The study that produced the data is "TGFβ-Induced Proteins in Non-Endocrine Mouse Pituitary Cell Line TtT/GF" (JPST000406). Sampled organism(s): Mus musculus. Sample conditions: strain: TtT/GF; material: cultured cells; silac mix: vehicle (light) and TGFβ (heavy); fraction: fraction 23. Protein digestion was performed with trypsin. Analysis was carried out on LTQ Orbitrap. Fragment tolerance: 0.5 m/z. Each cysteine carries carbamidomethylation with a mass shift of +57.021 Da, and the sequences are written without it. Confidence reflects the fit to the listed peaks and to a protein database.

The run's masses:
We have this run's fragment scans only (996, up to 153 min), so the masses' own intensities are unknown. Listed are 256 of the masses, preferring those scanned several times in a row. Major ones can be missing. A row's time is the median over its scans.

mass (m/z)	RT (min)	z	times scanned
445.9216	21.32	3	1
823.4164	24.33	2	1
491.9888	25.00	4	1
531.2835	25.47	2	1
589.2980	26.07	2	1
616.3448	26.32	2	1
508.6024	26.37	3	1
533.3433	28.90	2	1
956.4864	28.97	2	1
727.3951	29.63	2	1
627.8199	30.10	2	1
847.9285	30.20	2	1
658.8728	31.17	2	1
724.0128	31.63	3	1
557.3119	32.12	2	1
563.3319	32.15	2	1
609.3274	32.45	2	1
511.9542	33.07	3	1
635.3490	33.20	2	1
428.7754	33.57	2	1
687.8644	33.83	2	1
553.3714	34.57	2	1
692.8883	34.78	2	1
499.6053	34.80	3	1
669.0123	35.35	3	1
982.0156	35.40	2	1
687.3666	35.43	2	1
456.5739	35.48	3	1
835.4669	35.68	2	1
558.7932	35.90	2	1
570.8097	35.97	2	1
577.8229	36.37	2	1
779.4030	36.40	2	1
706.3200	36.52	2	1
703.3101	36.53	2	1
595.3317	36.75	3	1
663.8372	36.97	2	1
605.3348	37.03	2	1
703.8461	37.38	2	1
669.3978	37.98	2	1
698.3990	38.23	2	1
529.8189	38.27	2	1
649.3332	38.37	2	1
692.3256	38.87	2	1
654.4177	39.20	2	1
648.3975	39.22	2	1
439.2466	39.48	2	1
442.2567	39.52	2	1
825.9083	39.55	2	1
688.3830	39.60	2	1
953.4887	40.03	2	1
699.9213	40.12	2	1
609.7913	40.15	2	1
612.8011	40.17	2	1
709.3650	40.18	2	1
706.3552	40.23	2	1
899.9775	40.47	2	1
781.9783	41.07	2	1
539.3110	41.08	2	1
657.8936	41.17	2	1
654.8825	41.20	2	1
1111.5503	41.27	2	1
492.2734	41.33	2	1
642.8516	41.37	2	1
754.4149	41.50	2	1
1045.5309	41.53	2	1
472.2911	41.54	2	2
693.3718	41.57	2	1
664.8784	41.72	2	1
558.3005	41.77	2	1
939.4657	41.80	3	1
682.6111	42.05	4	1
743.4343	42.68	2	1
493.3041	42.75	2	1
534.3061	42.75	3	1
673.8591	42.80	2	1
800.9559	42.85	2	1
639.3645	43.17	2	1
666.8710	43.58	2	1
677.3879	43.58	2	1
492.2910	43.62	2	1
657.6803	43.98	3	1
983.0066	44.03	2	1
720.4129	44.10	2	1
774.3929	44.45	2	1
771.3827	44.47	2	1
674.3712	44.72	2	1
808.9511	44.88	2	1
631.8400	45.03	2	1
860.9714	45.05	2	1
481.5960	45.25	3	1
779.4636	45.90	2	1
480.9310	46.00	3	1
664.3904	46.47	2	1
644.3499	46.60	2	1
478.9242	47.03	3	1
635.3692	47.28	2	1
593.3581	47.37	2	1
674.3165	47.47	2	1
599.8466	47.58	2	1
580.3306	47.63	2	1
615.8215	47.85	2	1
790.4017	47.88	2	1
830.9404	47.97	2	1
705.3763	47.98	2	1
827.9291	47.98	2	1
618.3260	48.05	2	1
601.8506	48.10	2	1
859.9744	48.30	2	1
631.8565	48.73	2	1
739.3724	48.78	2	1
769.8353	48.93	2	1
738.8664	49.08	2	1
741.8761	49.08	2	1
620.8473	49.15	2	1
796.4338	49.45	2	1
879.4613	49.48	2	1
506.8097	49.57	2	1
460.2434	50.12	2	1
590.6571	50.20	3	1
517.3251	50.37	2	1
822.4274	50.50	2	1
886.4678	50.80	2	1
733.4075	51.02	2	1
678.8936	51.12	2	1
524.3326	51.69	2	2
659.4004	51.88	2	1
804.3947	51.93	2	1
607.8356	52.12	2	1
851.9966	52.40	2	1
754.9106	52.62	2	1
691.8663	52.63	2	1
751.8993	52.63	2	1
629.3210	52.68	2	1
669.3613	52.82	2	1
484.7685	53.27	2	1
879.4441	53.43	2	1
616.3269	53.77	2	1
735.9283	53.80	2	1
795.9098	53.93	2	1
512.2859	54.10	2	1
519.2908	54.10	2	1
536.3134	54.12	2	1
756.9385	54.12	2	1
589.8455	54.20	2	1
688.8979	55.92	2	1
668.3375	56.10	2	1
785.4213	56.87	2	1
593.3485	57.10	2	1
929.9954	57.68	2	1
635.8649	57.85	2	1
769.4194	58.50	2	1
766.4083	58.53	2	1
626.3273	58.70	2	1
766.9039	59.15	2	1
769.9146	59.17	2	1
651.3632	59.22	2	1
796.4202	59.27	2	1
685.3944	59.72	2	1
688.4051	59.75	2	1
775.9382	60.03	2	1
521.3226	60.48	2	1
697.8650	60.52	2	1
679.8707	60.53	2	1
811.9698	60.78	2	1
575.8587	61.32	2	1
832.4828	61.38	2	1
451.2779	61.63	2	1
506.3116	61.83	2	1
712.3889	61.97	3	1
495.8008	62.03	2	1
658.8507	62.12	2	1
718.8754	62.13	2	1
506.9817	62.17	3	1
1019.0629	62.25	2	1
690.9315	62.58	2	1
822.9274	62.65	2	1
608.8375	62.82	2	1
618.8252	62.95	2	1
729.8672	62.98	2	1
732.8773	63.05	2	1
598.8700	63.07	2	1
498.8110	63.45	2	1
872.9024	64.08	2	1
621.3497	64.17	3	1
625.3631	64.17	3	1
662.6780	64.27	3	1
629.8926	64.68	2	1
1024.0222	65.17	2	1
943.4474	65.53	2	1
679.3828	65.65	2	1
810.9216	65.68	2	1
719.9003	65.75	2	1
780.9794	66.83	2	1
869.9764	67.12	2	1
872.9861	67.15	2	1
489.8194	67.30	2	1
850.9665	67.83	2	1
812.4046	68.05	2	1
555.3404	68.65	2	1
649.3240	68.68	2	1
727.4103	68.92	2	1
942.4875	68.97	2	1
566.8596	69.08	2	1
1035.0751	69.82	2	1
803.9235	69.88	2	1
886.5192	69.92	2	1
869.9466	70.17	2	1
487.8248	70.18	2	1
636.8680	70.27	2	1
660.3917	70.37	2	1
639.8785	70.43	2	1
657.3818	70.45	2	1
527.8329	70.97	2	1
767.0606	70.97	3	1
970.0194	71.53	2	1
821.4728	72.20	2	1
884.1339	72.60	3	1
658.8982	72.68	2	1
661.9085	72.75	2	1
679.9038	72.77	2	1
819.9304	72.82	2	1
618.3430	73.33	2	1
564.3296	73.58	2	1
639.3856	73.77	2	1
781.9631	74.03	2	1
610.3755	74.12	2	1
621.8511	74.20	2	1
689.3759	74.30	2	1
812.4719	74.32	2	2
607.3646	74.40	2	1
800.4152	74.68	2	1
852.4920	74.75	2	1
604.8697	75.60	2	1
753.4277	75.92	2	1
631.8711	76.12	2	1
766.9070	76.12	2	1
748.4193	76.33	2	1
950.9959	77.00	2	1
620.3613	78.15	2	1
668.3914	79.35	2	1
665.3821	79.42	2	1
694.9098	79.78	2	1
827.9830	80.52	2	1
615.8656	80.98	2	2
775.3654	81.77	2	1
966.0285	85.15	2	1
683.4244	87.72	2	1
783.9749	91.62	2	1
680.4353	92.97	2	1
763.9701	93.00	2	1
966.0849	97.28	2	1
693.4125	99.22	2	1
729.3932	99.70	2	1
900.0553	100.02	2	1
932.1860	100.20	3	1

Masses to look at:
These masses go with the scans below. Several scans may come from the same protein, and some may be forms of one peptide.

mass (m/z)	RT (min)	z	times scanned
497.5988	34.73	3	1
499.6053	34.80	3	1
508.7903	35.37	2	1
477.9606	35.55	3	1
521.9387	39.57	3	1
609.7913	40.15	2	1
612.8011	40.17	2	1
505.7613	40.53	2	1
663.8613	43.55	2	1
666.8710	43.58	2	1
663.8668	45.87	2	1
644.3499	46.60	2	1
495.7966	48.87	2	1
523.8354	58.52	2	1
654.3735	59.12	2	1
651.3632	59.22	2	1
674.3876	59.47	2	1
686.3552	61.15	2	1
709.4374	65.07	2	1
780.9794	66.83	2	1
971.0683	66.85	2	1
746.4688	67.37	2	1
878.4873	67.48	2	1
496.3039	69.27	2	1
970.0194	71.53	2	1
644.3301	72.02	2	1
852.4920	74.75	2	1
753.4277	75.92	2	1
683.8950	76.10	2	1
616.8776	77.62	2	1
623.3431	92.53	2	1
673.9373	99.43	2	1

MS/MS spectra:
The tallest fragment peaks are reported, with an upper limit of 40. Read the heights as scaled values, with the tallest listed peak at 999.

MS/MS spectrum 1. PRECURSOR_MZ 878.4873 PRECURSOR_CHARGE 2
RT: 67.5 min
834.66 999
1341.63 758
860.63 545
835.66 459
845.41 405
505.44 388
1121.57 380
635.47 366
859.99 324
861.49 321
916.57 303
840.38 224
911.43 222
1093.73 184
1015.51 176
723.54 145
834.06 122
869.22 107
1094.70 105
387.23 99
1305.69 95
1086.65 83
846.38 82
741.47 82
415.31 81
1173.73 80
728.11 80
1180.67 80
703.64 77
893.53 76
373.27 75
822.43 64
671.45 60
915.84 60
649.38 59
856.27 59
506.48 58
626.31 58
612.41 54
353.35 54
Leading candidate: GPFLPASAVAPIPSPSNK[Label:13C(6)]
Confidence in the match: 99%
Protein: FAST kinase domain-containing protein 4 (Tbrg4, Q91YM4)
Marked peaks: 387.23 a4; 415.31 b4; 635.47 y6; 671.45 y14²⁺; 723.54 b8-H2O; 728.11 y15²⁺; 741.47 b8; 822.43 b9-H2O; 840.38 b9; 845.41 y8; 846.38 y8 iso1; 869.22 precursor-H2O²⁺; 893.53 b10-H2O; 911.43 b10; 916.57 y9; 1015.51 y10; 1086.65 y11; 1121.57 b12; 1173.73 y12; 1305.69 b14; 1341.63 y14

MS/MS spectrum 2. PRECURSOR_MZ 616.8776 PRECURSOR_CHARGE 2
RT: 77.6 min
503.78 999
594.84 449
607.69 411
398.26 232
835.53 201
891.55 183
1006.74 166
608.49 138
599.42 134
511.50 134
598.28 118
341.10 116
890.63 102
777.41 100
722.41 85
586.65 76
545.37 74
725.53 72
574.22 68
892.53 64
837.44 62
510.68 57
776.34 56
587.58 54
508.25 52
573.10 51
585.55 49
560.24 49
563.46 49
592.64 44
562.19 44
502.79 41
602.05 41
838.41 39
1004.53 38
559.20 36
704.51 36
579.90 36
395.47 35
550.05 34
Leading candidate: LLPAITILGCR[Label:13C(6)]
Confidence in the match: 99%
Protein: Mannose-1-phosphate guanylyltransferase regulatory subunit alpha (Gmppa, Q922H4)
Marked peaks: 341.10 y2; 398.26 y3; 503.78 y9²⁺; 508.25 b5; 511.50 y4; 607.69 precursor-H2O²⁺; 704.51 b7-H2O; 722.41 b7; 725.53 y6; 835.53 b8; 891.55 y8-H2O; 1006.74 y9

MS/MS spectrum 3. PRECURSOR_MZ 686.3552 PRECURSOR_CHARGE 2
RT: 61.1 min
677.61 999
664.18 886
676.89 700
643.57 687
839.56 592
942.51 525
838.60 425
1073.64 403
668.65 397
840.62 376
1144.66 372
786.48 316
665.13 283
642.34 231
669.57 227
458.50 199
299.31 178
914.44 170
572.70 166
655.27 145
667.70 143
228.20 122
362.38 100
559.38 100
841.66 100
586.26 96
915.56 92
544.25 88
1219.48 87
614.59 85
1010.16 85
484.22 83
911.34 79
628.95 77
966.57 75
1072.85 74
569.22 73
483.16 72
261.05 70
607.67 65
Leading candidate: NLAMGVNLTSMSK[Label:13C(6)]
Confidence in the match: 99%
Protein: Proliferating cell nuclear antigen (Pcna, P17918)
Marked peaks: 228.20 b2; 299.31 b3; 458.50 y4; 559.38 y5; 569.22 b6-NH3; 586.26 b6; 677.61 precursor-H2O²⁺; 786.48 y7; 914.44 b9; 915.56 b9 iso1; 942.51 y9; 1073.64 y10; 1144.66 y11

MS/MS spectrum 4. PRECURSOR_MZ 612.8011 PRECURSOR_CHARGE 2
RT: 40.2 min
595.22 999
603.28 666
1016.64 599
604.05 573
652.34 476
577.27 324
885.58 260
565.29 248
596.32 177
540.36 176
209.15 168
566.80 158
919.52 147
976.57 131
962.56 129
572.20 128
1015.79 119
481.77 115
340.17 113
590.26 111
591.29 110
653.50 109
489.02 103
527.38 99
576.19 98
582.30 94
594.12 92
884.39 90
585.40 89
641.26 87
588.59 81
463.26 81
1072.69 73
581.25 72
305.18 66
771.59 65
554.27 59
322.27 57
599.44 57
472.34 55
Leading candidate: AHMNSVLMGMK[Label:13C(6)]
Confidence in the match: 99%
Protein: Charged multivesicular body protein 3 (Chmp3, Q9CQ10)
Marked peaks: 209.15 b2; 322.27 b3-H2O; 340.17 b3; 472.34 y4; 577.27 y10²⁺; 585.40 y5; 771.59 y7; 884.39 b8; 885.58 y8; 1016.64 y9; 1072.69 b10

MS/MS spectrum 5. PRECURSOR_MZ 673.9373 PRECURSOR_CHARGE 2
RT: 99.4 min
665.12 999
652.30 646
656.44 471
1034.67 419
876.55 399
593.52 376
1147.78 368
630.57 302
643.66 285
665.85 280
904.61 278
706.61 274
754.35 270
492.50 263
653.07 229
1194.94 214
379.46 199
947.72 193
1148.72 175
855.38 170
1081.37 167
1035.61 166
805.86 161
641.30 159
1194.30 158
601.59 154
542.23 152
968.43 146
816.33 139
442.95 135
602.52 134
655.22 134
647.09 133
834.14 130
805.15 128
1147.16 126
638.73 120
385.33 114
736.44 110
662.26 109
Leading candidate: AQLSAAVLTLLIK[Label:13C(6)]
Confidence in the match: 99%
Protein: Lon protease homolog, mitochondrial (Lonp1, Q8CGK3)
Marked peaks: 379.46 y3; 492.50 y4; 542.23 b6; 593.52 y5; 638.73 y12²⁺; 641.30 b7; 665.12 precursor-H2O²⁺; 706.61 y6; 736.44 b8-H2O; 754.35 b8; 855.38 b9; 876.55 y8; 947.72 y9; 968.43 b10; 1034.67 y10; 1035.61 y10 iso1; 1147.78 y11; 1148.72 y11 iso1; 1194.94 b12

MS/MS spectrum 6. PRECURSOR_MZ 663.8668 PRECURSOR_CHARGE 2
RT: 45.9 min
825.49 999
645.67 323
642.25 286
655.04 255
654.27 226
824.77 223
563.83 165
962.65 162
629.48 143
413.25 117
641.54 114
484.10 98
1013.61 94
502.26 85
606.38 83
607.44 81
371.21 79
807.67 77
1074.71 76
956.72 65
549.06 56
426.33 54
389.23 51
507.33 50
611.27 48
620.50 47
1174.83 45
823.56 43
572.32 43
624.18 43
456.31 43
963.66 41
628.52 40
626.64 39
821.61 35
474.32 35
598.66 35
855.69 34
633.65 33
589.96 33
Leading candidate: ISLGMPVGPNAHK[Label:13C(6)]
Confidence in the match: 99%
Protein: Splicing factor 3B subunit 2 (Sf3b2, Q3UJB0)
Marked peaks: 371.21 b4; 413.25 y8²⁺; 474.32 a5; 502.26 b5; 507.33 y10²⁺; 563.83 y11²⁺; 572.32 y5; 629.48 y6; 655.04 precursor-H2O²⁺; 825.49 y8; 956.72 y9; 1013.61 y10; 1174.83 b12

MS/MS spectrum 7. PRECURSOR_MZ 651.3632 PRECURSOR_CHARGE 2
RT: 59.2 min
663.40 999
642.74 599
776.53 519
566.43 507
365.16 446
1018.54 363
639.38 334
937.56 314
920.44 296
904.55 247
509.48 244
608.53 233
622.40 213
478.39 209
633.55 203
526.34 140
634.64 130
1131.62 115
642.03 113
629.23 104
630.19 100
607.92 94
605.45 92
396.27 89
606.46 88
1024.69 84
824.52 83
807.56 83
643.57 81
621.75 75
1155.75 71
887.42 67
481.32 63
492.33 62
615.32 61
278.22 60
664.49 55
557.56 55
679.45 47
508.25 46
Leading candidate: VALNQIGQISMK
Confidence in the match: 99%
Protein: Ribosome-recycling factor, mitochondrial (Mrrf, Q9D6S7)
Marked peaks: 278.22 y2; 365.16 y3; 478.39 y4; 508.25 b5-H2O; 526.34 b5; 557.56 y10-H2O²⁺; 566.43 y10²⁺; 622.40 b6-NH3; 639.38 b6; 642.74 precursor-H2O²⁺; 663.40 y6; 664.49 y6 iso1; 679.45 b7-NH3; 776.53 y7; 807.56 b8-NH3; 824.52 b8; 887.42 y8-NH3; 904.55 y8; 937.56 b9; 1018.54 y9; 1024.69 b10; 1131.62 y10; 1155.75 b11

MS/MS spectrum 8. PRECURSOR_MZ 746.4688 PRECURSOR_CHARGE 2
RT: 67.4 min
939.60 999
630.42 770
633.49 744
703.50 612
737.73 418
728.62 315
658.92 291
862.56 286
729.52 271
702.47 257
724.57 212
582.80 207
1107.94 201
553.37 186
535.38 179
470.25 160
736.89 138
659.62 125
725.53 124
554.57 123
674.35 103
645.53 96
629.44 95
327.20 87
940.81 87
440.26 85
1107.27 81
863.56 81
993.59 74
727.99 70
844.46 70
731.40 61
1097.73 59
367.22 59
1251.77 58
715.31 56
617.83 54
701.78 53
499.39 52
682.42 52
Leading candidate: IITGPAPVLPPAALR[Label:13C(6)]
Confidence in the match: 90%
Protein: KH domain-containing RNA-binding protein QKI (Qki, Q9QYS9)
Marked peaks: 367.22 b4-H2O; 470.25 y9²⁺; 535.38 b6-H2O; 553.37 b6; 582.80 y12²⁺; 630.42 y6; 633.49 y13²⁺; 731.40 b8-H2O; 737.73 precursor-H2O²⁺; 844.46 b9-H2O; 862.56 b9; 863.56 b9 iso1; 939.60 y9; 993.59 y10-NH3

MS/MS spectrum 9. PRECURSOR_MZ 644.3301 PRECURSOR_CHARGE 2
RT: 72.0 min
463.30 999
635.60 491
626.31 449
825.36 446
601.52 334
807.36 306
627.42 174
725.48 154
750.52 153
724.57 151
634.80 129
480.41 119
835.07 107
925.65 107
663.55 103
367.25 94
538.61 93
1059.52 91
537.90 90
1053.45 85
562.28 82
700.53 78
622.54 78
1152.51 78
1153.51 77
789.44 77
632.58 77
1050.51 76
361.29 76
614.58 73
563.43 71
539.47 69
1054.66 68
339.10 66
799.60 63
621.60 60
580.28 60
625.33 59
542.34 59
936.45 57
Leading candidate: GFFWSTVPGAGR[Label:13C(6)]
Confidence in the match: 99%
Protein: Protein HID1 (Hid1, Q8R1F6)
Marked peaks: 463.30 y5; 542.34 y10²⁺; 562.28 y6; 625.33 b5; 635.60 precursor-H2O²⁺; 663.55 y7; 750.52 y8; 807.36 b7-H2O; 825.36 b7; 936.45 y9; 1050.51 b10

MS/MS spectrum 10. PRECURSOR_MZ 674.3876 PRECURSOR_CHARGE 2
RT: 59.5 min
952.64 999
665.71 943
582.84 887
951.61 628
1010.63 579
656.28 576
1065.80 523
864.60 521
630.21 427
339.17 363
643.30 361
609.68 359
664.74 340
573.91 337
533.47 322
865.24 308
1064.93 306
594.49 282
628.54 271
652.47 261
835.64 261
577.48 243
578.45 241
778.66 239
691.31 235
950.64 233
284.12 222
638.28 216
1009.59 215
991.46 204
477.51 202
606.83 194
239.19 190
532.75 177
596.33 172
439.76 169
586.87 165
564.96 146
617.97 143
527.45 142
Leading candidate: LAVLSSSLTHWK[Label:13C(6)]
Confidence in the match: 99%
Protein: Ragulator complex protein LAMTOR1 (Lamtor1, Q9CQ22)
Marked peaks: 284.12 b3; 339.17 y2; 577.48 y4; 617.97 y11²⁺; 665.71 precursor-H2O²⁺; 864.60 y7; 951.61 y8; 1009.59 b10; 1064.93 y9

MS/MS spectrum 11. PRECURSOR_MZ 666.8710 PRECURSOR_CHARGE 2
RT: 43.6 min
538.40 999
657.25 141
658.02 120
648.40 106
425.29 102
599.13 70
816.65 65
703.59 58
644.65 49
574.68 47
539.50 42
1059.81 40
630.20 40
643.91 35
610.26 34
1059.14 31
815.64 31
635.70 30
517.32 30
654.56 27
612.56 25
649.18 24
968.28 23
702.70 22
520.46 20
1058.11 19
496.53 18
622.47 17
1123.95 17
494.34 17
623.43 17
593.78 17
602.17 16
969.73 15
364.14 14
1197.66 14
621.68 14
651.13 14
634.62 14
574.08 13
Leading candidate: LCSGVLGTVVHGK[Label:13C(6)]
Confidence in the match: 65%
Protein: Mitochondrial carrier homolog 2 (Mtch2, Q791V5), if the peptide is right
Marked peaks: 517.32 b5; 612.56 b6-H2O; 703.59 y7; 816.65 y8; 1059.81 y11

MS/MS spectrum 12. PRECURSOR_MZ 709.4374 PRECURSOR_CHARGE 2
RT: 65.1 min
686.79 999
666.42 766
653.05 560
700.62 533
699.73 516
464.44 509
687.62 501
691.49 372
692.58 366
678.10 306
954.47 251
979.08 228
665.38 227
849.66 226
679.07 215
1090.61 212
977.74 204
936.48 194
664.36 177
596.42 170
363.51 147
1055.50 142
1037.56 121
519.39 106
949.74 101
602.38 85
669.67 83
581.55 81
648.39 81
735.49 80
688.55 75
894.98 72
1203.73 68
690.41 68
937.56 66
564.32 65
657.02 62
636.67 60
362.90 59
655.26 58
Leading candidate: ITILQNASITPIK[Label:13C(6)]
Confidence in the match: 99%
Protein: Filamin A-interacting protein 1-like (Filip1l, Q6P6L0)
Marked peaks: 363.51 y3; 464.44 y4; 602.38 y11²⁺; 653.05 y12²⁺; 664.36 y6; 665.38 b6-H2O; 666.42 b6-NH3; 700.62 precursor-H2O²⁺; 735.49 y7; 849.66 y8; 936.48 b9-H2O; 954.47 b9; 977.74 y9; 1037.56 b10-H2O; 1055.50 b10; 1090.61 y10; 1203.73 y11

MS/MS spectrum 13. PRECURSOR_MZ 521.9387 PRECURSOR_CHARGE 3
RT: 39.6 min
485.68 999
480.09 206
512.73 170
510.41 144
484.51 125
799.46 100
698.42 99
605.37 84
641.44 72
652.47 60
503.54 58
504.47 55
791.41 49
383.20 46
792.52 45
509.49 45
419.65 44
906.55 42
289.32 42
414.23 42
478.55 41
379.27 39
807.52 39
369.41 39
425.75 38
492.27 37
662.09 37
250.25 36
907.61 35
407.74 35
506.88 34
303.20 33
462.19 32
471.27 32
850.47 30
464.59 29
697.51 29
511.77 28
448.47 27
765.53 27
Leading candidate: IQHILCTGNLCTK[Label:13C(6)]
Confidence in the match: 99%
Protein: Vacuolar protein sorting-associated protein 29 (Vps29, Q9QZ88)
Marked peaks: 303.20 b5²⁺; 379.27 b3; 414.23 y3; 480.09 y8²⁺; 484.51 y12³⁺; 492.27 b4; 510.41 b9-H2O²⁺ or y4-NH3; 605.37 b5; 641.44 y5; 662.09 y11²⁺; 698.42 y6; 765.53 b6; 799.46 y7

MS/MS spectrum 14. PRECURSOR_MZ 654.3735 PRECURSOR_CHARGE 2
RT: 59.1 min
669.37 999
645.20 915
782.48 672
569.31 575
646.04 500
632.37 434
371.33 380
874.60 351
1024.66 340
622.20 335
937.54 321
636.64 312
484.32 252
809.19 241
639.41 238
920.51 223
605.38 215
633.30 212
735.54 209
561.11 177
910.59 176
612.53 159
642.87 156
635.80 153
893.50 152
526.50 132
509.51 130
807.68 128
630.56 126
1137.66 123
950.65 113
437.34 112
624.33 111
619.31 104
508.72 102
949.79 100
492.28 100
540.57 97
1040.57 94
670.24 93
Relative to scan 7, this peptide measures about 6.02 Da heavier. The peaks in common include scan 7's b6 and b9. Shifted by that mass: scan 7's y3 to 371.33, y4 to 484.32, y6 to 669.37, y7 to 782.48, y8 to 910.59.
Leading candidate: VALNQIGQISMK[Label:13C(6)]
Confidence in the match: 99%
Protein: Ribosome-recycling factor, mitochondrial (Mrrf, Q9D6S7)
Marked peaks: 371.33 y3; 484.32 y4; 569.31 y10²⁺; 612.53 y5; 639.41 b6; 645.20 precursor-H2O²⁺; 669.37 y6; 670.24 y6 iso1; 782.48 y7; 893.50 y8-NH3; 910.59 y8; 920.51 b9-NH3; 937.54 b9; 1024.66 y9 or b10; 1137.66 y10

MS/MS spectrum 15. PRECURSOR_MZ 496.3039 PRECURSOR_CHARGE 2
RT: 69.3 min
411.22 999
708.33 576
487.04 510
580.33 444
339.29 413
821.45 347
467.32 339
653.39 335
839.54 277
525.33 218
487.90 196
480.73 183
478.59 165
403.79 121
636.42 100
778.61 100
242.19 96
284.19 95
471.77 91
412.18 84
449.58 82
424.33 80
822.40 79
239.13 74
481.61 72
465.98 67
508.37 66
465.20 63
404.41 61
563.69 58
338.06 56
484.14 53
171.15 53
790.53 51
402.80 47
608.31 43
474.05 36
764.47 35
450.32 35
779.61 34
Leading candidate: GLLQLQWK[Label:13C(6)]
Confidence in the match: 99%
Protein: Mitochondrial import receptor subunit TOM70 (Tomm70, Q9CZW5)
Marked peaks: 171.15 b2; 284.19 b3; 339.29 y2; 411.22 y6²⁺; 450.32 y3-NH3; 467.32 y3; 487.04 precursor-H2O²⁺; 508.37 b5-NH3; 525.33 b5; 580.33 y4; 636.42 b6-NH3; 653.39 b6; 708.33 y5; 821.45 y6; 839.54 b7

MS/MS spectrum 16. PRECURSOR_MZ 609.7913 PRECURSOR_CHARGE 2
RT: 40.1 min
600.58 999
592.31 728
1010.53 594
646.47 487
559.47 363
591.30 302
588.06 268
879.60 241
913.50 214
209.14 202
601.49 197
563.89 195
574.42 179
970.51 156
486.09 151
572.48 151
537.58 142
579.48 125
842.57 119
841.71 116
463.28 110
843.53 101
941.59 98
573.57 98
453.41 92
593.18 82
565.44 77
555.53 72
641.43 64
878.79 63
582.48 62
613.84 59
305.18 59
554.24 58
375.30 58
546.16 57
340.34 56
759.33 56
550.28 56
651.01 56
Leading candidate: CSGPGLSPGMVR as its M+1 isotope
Confidence in the match: 90%
Lower-ranked matches: AHMNSVLMGMK [10%]
Another sequence also explains some of the peaks.
Protein: Filamin-A (Flna, Q8BTM8)
Marked peaks, assuming the first: 305.18 b3; 486.09 y10²⁺; 554.24 b6-H2O; 559.47 y5; 572.48 b6; 600.58 precursor-H2O²⁺; 641.43 b7-H2O; 646.47 y6; 913.50 y9; 970.51 y10

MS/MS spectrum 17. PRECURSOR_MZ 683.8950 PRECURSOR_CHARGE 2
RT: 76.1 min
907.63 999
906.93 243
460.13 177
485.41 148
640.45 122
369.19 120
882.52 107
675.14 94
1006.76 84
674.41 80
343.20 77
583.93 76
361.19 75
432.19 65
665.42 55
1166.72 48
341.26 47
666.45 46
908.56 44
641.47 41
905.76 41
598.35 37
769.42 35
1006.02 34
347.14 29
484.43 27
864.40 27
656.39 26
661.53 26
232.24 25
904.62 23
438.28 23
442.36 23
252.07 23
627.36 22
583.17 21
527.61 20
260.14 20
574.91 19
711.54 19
Leading candidate: LSCVPVLIFANK[Label:13C(6)]
Confidence in the match: 99%
Protein: ADP-ribosylation factor-like protein 3 (Arl3, Q9WUL7)
Marked peaks: 343.20 b3-H2O; 361.19 b3; 432.19 a4; 442.36 b4-H2O; 460.13 b4; 485.41 y4; 583.93 y10²⁺; 598.35 y5; 627.36 y11²⁺; 656.39 b6; 675.14 precursor-H2O²⁺; 711.54 y6; 769.42 b7; 882.52 b8; 907.63 y8; 908.56 y8 iso1; 1006.76 y9; 1166.72 y10

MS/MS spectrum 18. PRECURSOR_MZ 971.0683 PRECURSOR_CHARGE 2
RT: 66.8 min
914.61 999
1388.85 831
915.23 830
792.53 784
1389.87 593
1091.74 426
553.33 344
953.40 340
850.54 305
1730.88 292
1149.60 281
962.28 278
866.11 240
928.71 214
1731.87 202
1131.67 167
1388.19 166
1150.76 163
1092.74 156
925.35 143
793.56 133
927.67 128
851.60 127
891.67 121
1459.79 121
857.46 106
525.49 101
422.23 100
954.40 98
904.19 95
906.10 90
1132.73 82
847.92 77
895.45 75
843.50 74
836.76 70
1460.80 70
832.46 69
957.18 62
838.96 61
Leading candidate: IPPSSAPTVLSVPAGTTIVK[Label:13C(6)]
Confidence in the match: 90%
Protein: Host cell factor 1 (Hcfc1, Q61191)
Marked peaks: 553.33 b6; 792.53 y8; 793.56 y8 iso1; 832.46 b9-H2O; 850.54 b9; 851.60 b9 iso1; 866.11 y18²⁺; 891.67 y9; 914.61 y19²⁺; 962.28 precursor-H2O²⁺; 1091.74 y11; 1092.74 y11 iso1; 1131.67 b12-H2O; 1132.73 b12-H2O iso1; 1149.60 b12; 1150.76 b12 iso1; 1388.85 y14; 1389.87 y14 iso1; 1459.79 y15; 1460.80 y15 iso1; 1730.88 y18; 1731.87 y18 iso1

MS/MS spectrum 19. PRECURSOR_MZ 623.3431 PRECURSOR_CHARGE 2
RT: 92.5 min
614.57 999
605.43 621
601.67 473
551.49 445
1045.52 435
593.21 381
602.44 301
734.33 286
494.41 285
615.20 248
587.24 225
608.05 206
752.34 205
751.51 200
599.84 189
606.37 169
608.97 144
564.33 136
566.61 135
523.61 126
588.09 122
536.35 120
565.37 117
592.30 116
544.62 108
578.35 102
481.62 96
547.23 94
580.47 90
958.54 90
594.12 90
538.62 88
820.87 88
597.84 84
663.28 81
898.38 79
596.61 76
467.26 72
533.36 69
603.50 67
Leading candidate: TVFFWAPIMK[Label:13C(6)]
Confidence in the match: 99%
Protein: Mitochondrial pyruvate carrier 2 (Mpc2, Q9D023)
Marked peaks: 467.26 a4; 494.41 y4; 614.57 precursor-H2O²⁺; 663.28 b5-H2O; 734.33 b6-H2O or y6-NH3; 751.51 y6; 752.34 b6; 898.38 y7; 1045.52 y8

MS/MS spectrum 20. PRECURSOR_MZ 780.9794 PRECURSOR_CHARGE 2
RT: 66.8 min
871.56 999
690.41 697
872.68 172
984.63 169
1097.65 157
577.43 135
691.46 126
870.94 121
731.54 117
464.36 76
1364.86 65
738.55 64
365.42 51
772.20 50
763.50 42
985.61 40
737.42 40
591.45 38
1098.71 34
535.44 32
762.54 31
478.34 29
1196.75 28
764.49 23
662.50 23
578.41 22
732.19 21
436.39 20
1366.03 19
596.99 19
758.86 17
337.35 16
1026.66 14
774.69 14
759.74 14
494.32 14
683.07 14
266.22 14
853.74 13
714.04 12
Leading candidate: VPPAVIIPPAAPLSGR[Label:13C(6)]
Confidence in the match: 99%
Protein: Serine/threonine-protein kinase WNK1 (Wnk1, P83741)
Marked peaks: 266.22 a3; 365.42 b4; 464.36 b5; 535.44 y5; 577.43 b6; 578.41 b6 iso1; 662.50 a7; 690.41 b7; 691.46 b7 iso1; 731.54 y15²⁺; 772.20 precursor-H2O²⁺; 871.56 y9; 872.68 y9 iso1; 984.63 y10; 985.61 y10 iso1; 1026.66 b11; 1097.65 y11; 1098.71 y11 iso1; 1196.75 y12; 1364.86 y14; 1366.03 y14 iso1

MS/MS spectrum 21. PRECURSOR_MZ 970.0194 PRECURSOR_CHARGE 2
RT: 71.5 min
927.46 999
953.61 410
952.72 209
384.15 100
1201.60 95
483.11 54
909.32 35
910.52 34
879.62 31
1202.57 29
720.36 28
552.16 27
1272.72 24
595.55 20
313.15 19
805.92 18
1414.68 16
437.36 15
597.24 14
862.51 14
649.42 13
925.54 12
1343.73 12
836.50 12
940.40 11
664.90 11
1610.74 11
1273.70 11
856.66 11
Leading candidate: AVGTPVAAAPSSSFTPGFLR[Label:13C(6)]
Confidence in the match: 90%
Protein: mRNA decay activator protein ZFP36L2 (Zfp36l2, P23949)
Marked peaks: 649.42 b8-H2O; 720.36 b9-H2O; 1201.60 y11; 1202.57 y11 iso1; 1272.72 y12; 1273.70 y12 iso1

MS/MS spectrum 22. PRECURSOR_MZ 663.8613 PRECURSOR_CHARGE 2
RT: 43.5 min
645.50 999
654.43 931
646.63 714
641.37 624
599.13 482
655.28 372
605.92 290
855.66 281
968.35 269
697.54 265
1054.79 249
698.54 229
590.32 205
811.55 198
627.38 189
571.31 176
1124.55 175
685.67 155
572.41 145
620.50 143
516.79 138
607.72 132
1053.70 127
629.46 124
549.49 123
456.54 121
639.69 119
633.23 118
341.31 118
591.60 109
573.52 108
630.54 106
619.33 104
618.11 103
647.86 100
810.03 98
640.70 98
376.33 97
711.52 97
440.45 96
Leading candidate: LCSGVLGTVVHGK
Confidence in the match: 99%
Protein: Mitochondrial carrier homolog 2 (Mtch2, Q791V5)
Marked peaks: 341.31 y3; 440.45 y4; 607.72 y12²⁺; 654.43 precursor-H2O²⁺; 697.54 y7; 1053.70 y11

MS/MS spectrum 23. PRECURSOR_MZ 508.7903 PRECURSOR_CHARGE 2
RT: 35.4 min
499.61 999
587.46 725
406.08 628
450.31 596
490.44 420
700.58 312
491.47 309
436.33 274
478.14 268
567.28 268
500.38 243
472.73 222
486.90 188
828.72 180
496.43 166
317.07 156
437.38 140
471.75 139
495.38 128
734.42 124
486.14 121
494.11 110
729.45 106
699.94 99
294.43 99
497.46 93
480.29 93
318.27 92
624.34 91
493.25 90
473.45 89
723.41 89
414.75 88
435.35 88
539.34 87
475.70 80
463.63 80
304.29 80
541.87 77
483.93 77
Leading candidate: GMQLHGVLR[Label:13C(6)]
Confidence in the match: 99%
Protein: Extended synaptotagmin-1 (Esyt1, Q3U7R1)
Marked peaks: 294.43 y2 or y5²⁺; 317.07 b3; 450.31 y4; 499.61 precursor-H2O²⁺; 567.28 b5; 587.46 y5; 624.34 b6; 700.58 y6; 723.41 b7; 828.72 y7

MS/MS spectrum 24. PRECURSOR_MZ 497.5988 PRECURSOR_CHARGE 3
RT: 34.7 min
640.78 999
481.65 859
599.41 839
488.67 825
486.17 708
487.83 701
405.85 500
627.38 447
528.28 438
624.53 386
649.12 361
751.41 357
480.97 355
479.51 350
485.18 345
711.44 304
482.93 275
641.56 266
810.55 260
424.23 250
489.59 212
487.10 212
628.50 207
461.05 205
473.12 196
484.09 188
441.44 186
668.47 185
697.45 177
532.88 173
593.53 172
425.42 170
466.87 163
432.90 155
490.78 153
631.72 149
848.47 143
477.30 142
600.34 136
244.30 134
Leading candidate: GHNTNVGAIVFHPK
Confidence in the match: 99%
Protein: U4/U6 small nuclear ribonucleoprotein Prp4 (Prpf4, Q9DAW6)
Marked peaks: 244.30 y2; 432.90 b9²⁺; 528.28 y4; 624.53 b12²⁺; 627.38 y5; 628.50 y5 iso1; 649.12 y12²⁺; 751.41 b8

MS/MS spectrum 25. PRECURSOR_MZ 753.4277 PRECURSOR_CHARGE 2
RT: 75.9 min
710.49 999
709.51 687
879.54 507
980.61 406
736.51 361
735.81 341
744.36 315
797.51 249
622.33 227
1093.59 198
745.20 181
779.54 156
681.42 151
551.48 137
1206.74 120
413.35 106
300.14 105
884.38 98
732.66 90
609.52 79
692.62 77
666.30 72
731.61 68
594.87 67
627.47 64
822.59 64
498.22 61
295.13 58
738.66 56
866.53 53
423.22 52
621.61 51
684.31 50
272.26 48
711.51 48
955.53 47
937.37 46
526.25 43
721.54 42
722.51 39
Leading candidate: WLLLTGISAQQNR[Label:13C(6)]
Confidence in the match: 99%
Protein: Clathrin heavy chain 1 (Cltc, Q68FD5)
Marked peaks: 272.26 a2; 295.13 y2; 300.14 b2; 413.35 b3; 423.22 y3; 498.22 a4; 526.25 b4; 551.48 y4; 594.87 y11-H2O²⁺; 609.52 b5-H2O; 622.33 y5; 627.47 b5; 666.30 b6-H2O; 684.31 b6; 709.51 y6; 744.36 precursor-H2O²⁺; 779.54 b7-H2O; 797.51 b7; 822.59 y7; 866.53 b8-H2O; 879.54 y8; 884.38 b8; 955.53 b9; 980.61 y9; 1093.59 y10; 1206.74 y11

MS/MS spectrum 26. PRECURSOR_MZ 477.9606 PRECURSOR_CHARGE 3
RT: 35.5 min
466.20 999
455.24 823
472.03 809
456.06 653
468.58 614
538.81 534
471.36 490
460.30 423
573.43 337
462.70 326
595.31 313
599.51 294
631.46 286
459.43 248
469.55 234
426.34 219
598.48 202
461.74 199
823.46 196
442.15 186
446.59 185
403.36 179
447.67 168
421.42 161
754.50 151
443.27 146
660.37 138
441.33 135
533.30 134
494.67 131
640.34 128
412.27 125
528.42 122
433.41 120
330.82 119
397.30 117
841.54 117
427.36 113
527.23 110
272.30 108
Leading candidate: ELLK[Label:13C(6)]PNASVALHK[Label:13C(6)]
Confidence in the match: 99%
Protein: 26S proteasome regulatory subunit 6B (Psmc4, P54775)
Marked peaks: 330.82 y6²⁺; 403.36 y3; 421.42 b8-H2O²⁺ or b12-H2O³⁺; 538.81 y10²⁺; 573.43 y5; 595.31 y11²⁺; 631.46 b12-H2O²⁺; 640.34 b12²⁺; 660.37 y6; 754.50 b7-H2O; 841.54 b8-H2O

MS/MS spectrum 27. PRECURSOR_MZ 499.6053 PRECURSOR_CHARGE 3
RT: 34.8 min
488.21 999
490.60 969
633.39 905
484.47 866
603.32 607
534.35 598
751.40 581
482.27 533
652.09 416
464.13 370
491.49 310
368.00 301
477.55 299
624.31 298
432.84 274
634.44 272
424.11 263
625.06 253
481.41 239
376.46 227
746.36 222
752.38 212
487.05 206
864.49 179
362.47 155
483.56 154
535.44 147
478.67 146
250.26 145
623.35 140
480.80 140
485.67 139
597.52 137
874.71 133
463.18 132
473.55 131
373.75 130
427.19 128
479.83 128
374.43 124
Relative to scan 24, this peptide measures about 6.02 Da heavier. Recurring here: that scan's b8, b9²⁺ and b12²⁺. Moved by the same mass, divided by the ion's charge: scan 24's y2 to 250.26, y4 to 534.35, y5 to 633.39, y12²⁺ to 652.09.
Leading candidate: GHNTNVGAIVFHPK[Label:13C(6)]
Confidence in the match: 99%
Protein: U4/U6 small nuclear ribonucleoprotein Prp4 (Prpf4, Q9DAW6)
Marked peaks: 250.26 y2; 373.75 y6²⁺; 376.46 b8²⁺; 432.84 b9²⁺; 480.80 y13³⁺; 482.27 b10²⁺; 534.35 y4; 535.44 y4 iso1; 623.35 b6; 624.31 b12²⁺; 633.39 y5; 634.44 y5 iso1; 652.09 y12²⁺; 746.36 y6; 751.40 b8; 752.38 b8 iso1; 864.49 b9

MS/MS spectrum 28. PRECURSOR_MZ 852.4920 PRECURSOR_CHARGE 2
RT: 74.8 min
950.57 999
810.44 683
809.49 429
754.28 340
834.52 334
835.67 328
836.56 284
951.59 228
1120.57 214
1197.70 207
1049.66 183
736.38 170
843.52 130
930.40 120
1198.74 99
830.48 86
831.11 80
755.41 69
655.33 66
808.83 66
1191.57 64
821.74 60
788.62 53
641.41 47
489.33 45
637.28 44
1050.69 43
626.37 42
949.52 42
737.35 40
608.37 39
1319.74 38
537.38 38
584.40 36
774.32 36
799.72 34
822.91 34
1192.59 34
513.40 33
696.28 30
Leading candidate: VTLAQAAVPVLCGSALK[Label:13C(6)]
Confidence in the match: 99%
Protein: Ribosome-releasing factor 2, mitochondrial (Gfm2, Q8R2Q4)
Marked peaks: 513.40 b5; 584.40 b6; 637.28 b7-H2O; 641.41 y6; 655.33 b7; 736.38 b8-H2O or y7-H2O; 754.28 y7 or b8; 834.52 b9-NH3; 843.52 precursor-H2O²⁺; 950.57 y9 or b10; 1049.66 y10; 1050.69 y10 iso1; 1120.57 y11; 1191.57 y12; 1192.59 y12 iso1; 1319.74 y13

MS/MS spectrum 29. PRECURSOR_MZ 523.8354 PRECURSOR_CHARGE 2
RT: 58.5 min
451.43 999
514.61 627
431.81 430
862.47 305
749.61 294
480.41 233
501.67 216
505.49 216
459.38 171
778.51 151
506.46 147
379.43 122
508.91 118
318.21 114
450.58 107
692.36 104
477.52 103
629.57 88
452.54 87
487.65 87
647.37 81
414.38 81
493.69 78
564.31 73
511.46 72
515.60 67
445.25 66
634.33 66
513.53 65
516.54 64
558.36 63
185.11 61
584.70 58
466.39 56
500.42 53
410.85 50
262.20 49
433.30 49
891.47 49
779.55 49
Leading candidate: LALGQINIAK[Label:13C(6)]
Confidence in the match: 99%
Protein: GTP-binding protein 4 (Gtpbp4, Q99ME9)
Marked peaks: 185.11 b2; 431.81 y8²⁺; 433.30 y4-H2O; 451.43 y4; 452.54 y4 iso1; 514.61 precursor-H2O²⁺; 564.31 y5; 692.36 y6; 862.47 y8

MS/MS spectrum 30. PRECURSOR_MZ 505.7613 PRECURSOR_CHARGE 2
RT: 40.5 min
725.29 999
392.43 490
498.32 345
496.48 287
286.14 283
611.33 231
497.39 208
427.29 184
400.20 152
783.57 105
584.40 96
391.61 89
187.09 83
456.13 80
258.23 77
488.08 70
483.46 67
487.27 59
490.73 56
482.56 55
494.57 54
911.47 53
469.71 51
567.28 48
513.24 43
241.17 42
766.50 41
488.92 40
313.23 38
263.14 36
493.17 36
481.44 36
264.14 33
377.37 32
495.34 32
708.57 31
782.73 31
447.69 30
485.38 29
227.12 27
Leading candidate: VWNLANCK[Label:13C(6)]
Confidence in the match: 99%
Protein: Small ribosomal subunit protein RACK1 (Rack1, P68040)
Marked peaks: 258.23 a2; 286.14 b2; 313.23 y2; 400.20 b3; 427.29 y3; 456.13 y7²⁺; 485.38 a4; 498.32 y4; 513.24 b4; 567.28 b5-NH3; 584.40 b5; 611.33 y5; 725.29 y6; 911.47 y7

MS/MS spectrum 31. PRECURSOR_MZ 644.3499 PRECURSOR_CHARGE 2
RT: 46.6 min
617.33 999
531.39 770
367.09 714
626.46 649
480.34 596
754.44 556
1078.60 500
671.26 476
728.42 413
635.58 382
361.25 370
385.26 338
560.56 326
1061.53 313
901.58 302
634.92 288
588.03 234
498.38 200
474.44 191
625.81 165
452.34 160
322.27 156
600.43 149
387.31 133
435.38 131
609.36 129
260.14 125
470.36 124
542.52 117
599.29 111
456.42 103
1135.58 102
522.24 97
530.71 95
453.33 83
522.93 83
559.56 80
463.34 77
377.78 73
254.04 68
Leading candidate: ILCFHGPPGVGK[Label:13C(6)]
Confidence in the match: 99%
Protein: Lon protease homolog, mitochondrial (Lonp1, Q8CGK3)
Marked peaks: 377.78 y8²⁺; 387.31 b3; 463.34 y5; 531.39 y10²⁺; 560.56 y6; 588.03 y11²⁺; 600.43 y7-NH3; 617.33 y7; 635.58 precursor-H2O²⁺; 671.26 b5; 728.42 b6; 754.44 y8; 901.58 y9; 1061.53 y10; 1078.60 b10; 1135.58 b11

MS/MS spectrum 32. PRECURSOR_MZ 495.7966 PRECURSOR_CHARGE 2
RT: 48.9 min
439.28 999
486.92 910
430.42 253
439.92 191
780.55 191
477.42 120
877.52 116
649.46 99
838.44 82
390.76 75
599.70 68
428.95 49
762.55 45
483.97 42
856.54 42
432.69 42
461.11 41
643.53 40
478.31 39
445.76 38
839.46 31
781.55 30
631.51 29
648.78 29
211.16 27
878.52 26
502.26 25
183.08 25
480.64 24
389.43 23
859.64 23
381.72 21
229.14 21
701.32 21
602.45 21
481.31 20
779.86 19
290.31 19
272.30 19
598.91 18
Leading candidate: IPMFIVHK[Label:13C(6)]
Confidence in the match: 99%
Protein: Prolyl endopeptidase (Prep, Q9QUR6)
Marked peaks: 183.08 a2; 211.16 b2; 290.31 y2; 390.76 y6²⁺; 439.28 y7²⁺; 486.92 precursor-H2O²⁺; 602.45 b5; 649.46 y5; 701.32 b6; 780.55 y6; 781.55 y6 iso1; 838.44 b7; 839.46 b7 iso1; 877.52 y7; 878.52 y7 iso1

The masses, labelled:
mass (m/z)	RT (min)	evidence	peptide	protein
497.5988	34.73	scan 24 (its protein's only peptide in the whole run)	GHNTNVGAIVFHPK	Prpf4 (rests on one peptide)
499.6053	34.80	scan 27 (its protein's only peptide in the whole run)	GHNTNVGAIVFHPK[Label:13C(6)]	Prpf4 (rests on one peptide)
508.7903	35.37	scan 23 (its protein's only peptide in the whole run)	GMQLHGVLR[Label:13C(6)]	Esyt1 (rests on one peptide)
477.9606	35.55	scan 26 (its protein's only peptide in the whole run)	ELLK[Label:13C(6)]PNASVALHK[Label:13C(6)]	Psmc4 (rests on one peptide)
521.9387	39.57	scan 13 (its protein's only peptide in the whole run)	IQHILCTGNLCTK[Label:13C(6)]	Vps29 (rests on one peptide)
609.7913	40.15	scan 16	CSGPGLSPGMVR as its M+1 isotope	Flna
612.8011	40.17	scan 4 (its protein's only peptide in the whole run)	AHMNSVLMGMK[Label:13C(6)]	Chmp3 (rests on one peptide)
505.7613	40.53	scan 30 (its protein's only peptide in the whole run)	VWNLANCK[Label:13C(6)]	Rack1 (rests on one peptide)
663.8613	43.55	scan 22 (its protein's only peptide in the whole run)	LCSGVLGTVVHGK	Mtch2 (rests on one peptide)
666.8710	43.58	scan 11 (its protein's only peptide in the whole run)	LCSGVLGTVVHGK[Label:13C(6)] (uncertain)	Mtch2, if the peptide is right (rests on one peptide)
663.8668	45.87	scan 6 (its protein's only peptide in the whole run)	ISLGMPVGPNAHK[Label:13C(6)]	Sf3b2 (rests on one peptide)
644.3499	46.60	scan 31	ILCFHGPPGVGK[Label:13C(6)]	Lonp1
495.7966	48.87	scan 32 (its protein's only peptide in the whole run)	IPMFIVHK[Label:13C(6)]	Prep (rests on one peptide)
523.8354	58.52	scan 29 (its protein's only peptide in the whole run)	LALGQINIAK[Label:13C(6)]	Gtpbp4 (rests on one peptide)
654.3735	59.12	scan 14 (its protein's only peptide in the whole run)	VALNQIGQISMK[Label:13C(6)]	Mrrf (rests on one peptide)
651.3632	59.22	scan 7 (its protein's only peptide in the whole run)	VALNQIGQISMK	Mrrf (rests on one peptide)
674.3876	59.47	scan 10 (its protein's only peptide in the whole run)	LAVLSSSLTHWK[Label:13C(6)]	Lamtor1 (rests on one peptide)
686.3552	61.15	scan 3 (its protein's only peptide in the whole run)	NLAMGVNLTSMSK[Label:13C(6)]	Pcna (rests on one peptide)
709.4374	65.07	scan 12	ITILQNASITPIK[Label:13C(6)]	Filip1l
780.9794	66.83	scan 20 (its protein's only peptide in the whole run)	VPPAVIIPPAAPLSGR[Label:13C(6)]	Wnk1 (rests on one peptide)
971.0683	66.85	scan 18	IPPSSAPTVLSVPAGTTIVK[Label:13C(6)]	Hcfc1
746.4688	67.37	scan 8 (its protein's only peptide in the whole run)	IITGPAPVLPPAALR[Label:13C(6)]	Qki (rests on one peptide)
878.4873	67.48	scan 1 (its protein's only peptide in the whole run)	GPFLPASAVAPIPSPSNK[Label:13C(6)]	Tbrg4 (rests on one peptide)
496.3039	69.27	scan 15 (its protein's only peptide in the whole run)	GLLQLQWK[Label:13C(6)]	Tomm70 (rests on one peptide)
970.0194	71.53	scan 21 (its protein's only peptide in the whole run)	AVGTPVAAAPSSSFTPGFLR[Label:13C(6)]	Zfp36l2 (rests on one peptide)
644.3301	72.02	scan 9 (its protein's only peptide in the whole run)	GFFWSTVPGAGR[Label:13C(6)]	Hid1 (rests on one peptide)
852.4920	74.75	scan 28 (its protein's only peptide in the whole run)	VTLAQAAVPVLCGSALK[Label:13C(6)]	Gfm2 (rests on one peptide)
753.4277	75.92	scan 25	WLLLTGISAQQNR[Label:13C(6)]	Cltc
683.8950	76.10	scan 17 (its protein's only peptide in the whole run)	LSCVPVLIFANK[Label:13C(6)]	Arl3 (rests on one peptide)
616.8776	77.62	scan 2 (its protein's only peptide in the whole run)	LLPAITILGCR[Label:13C(6)]	Gmppa (rests on one peptide)
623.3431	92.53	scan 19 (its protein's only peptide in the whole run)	TVFFWAPIMK[Label:13C(6)]	Mpc2 (rests on one peptide)
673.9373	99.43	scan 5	AQLSAAVLTLLIK[Label:13C(6)]	Lonp1

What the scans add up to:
- Scans 5 and 31: 2 peptides of Lon protease homolog, mitochondrial (Lonp1, Q8CGK3). These scans cover residues 507-518 and 678-690 of its 949 residues.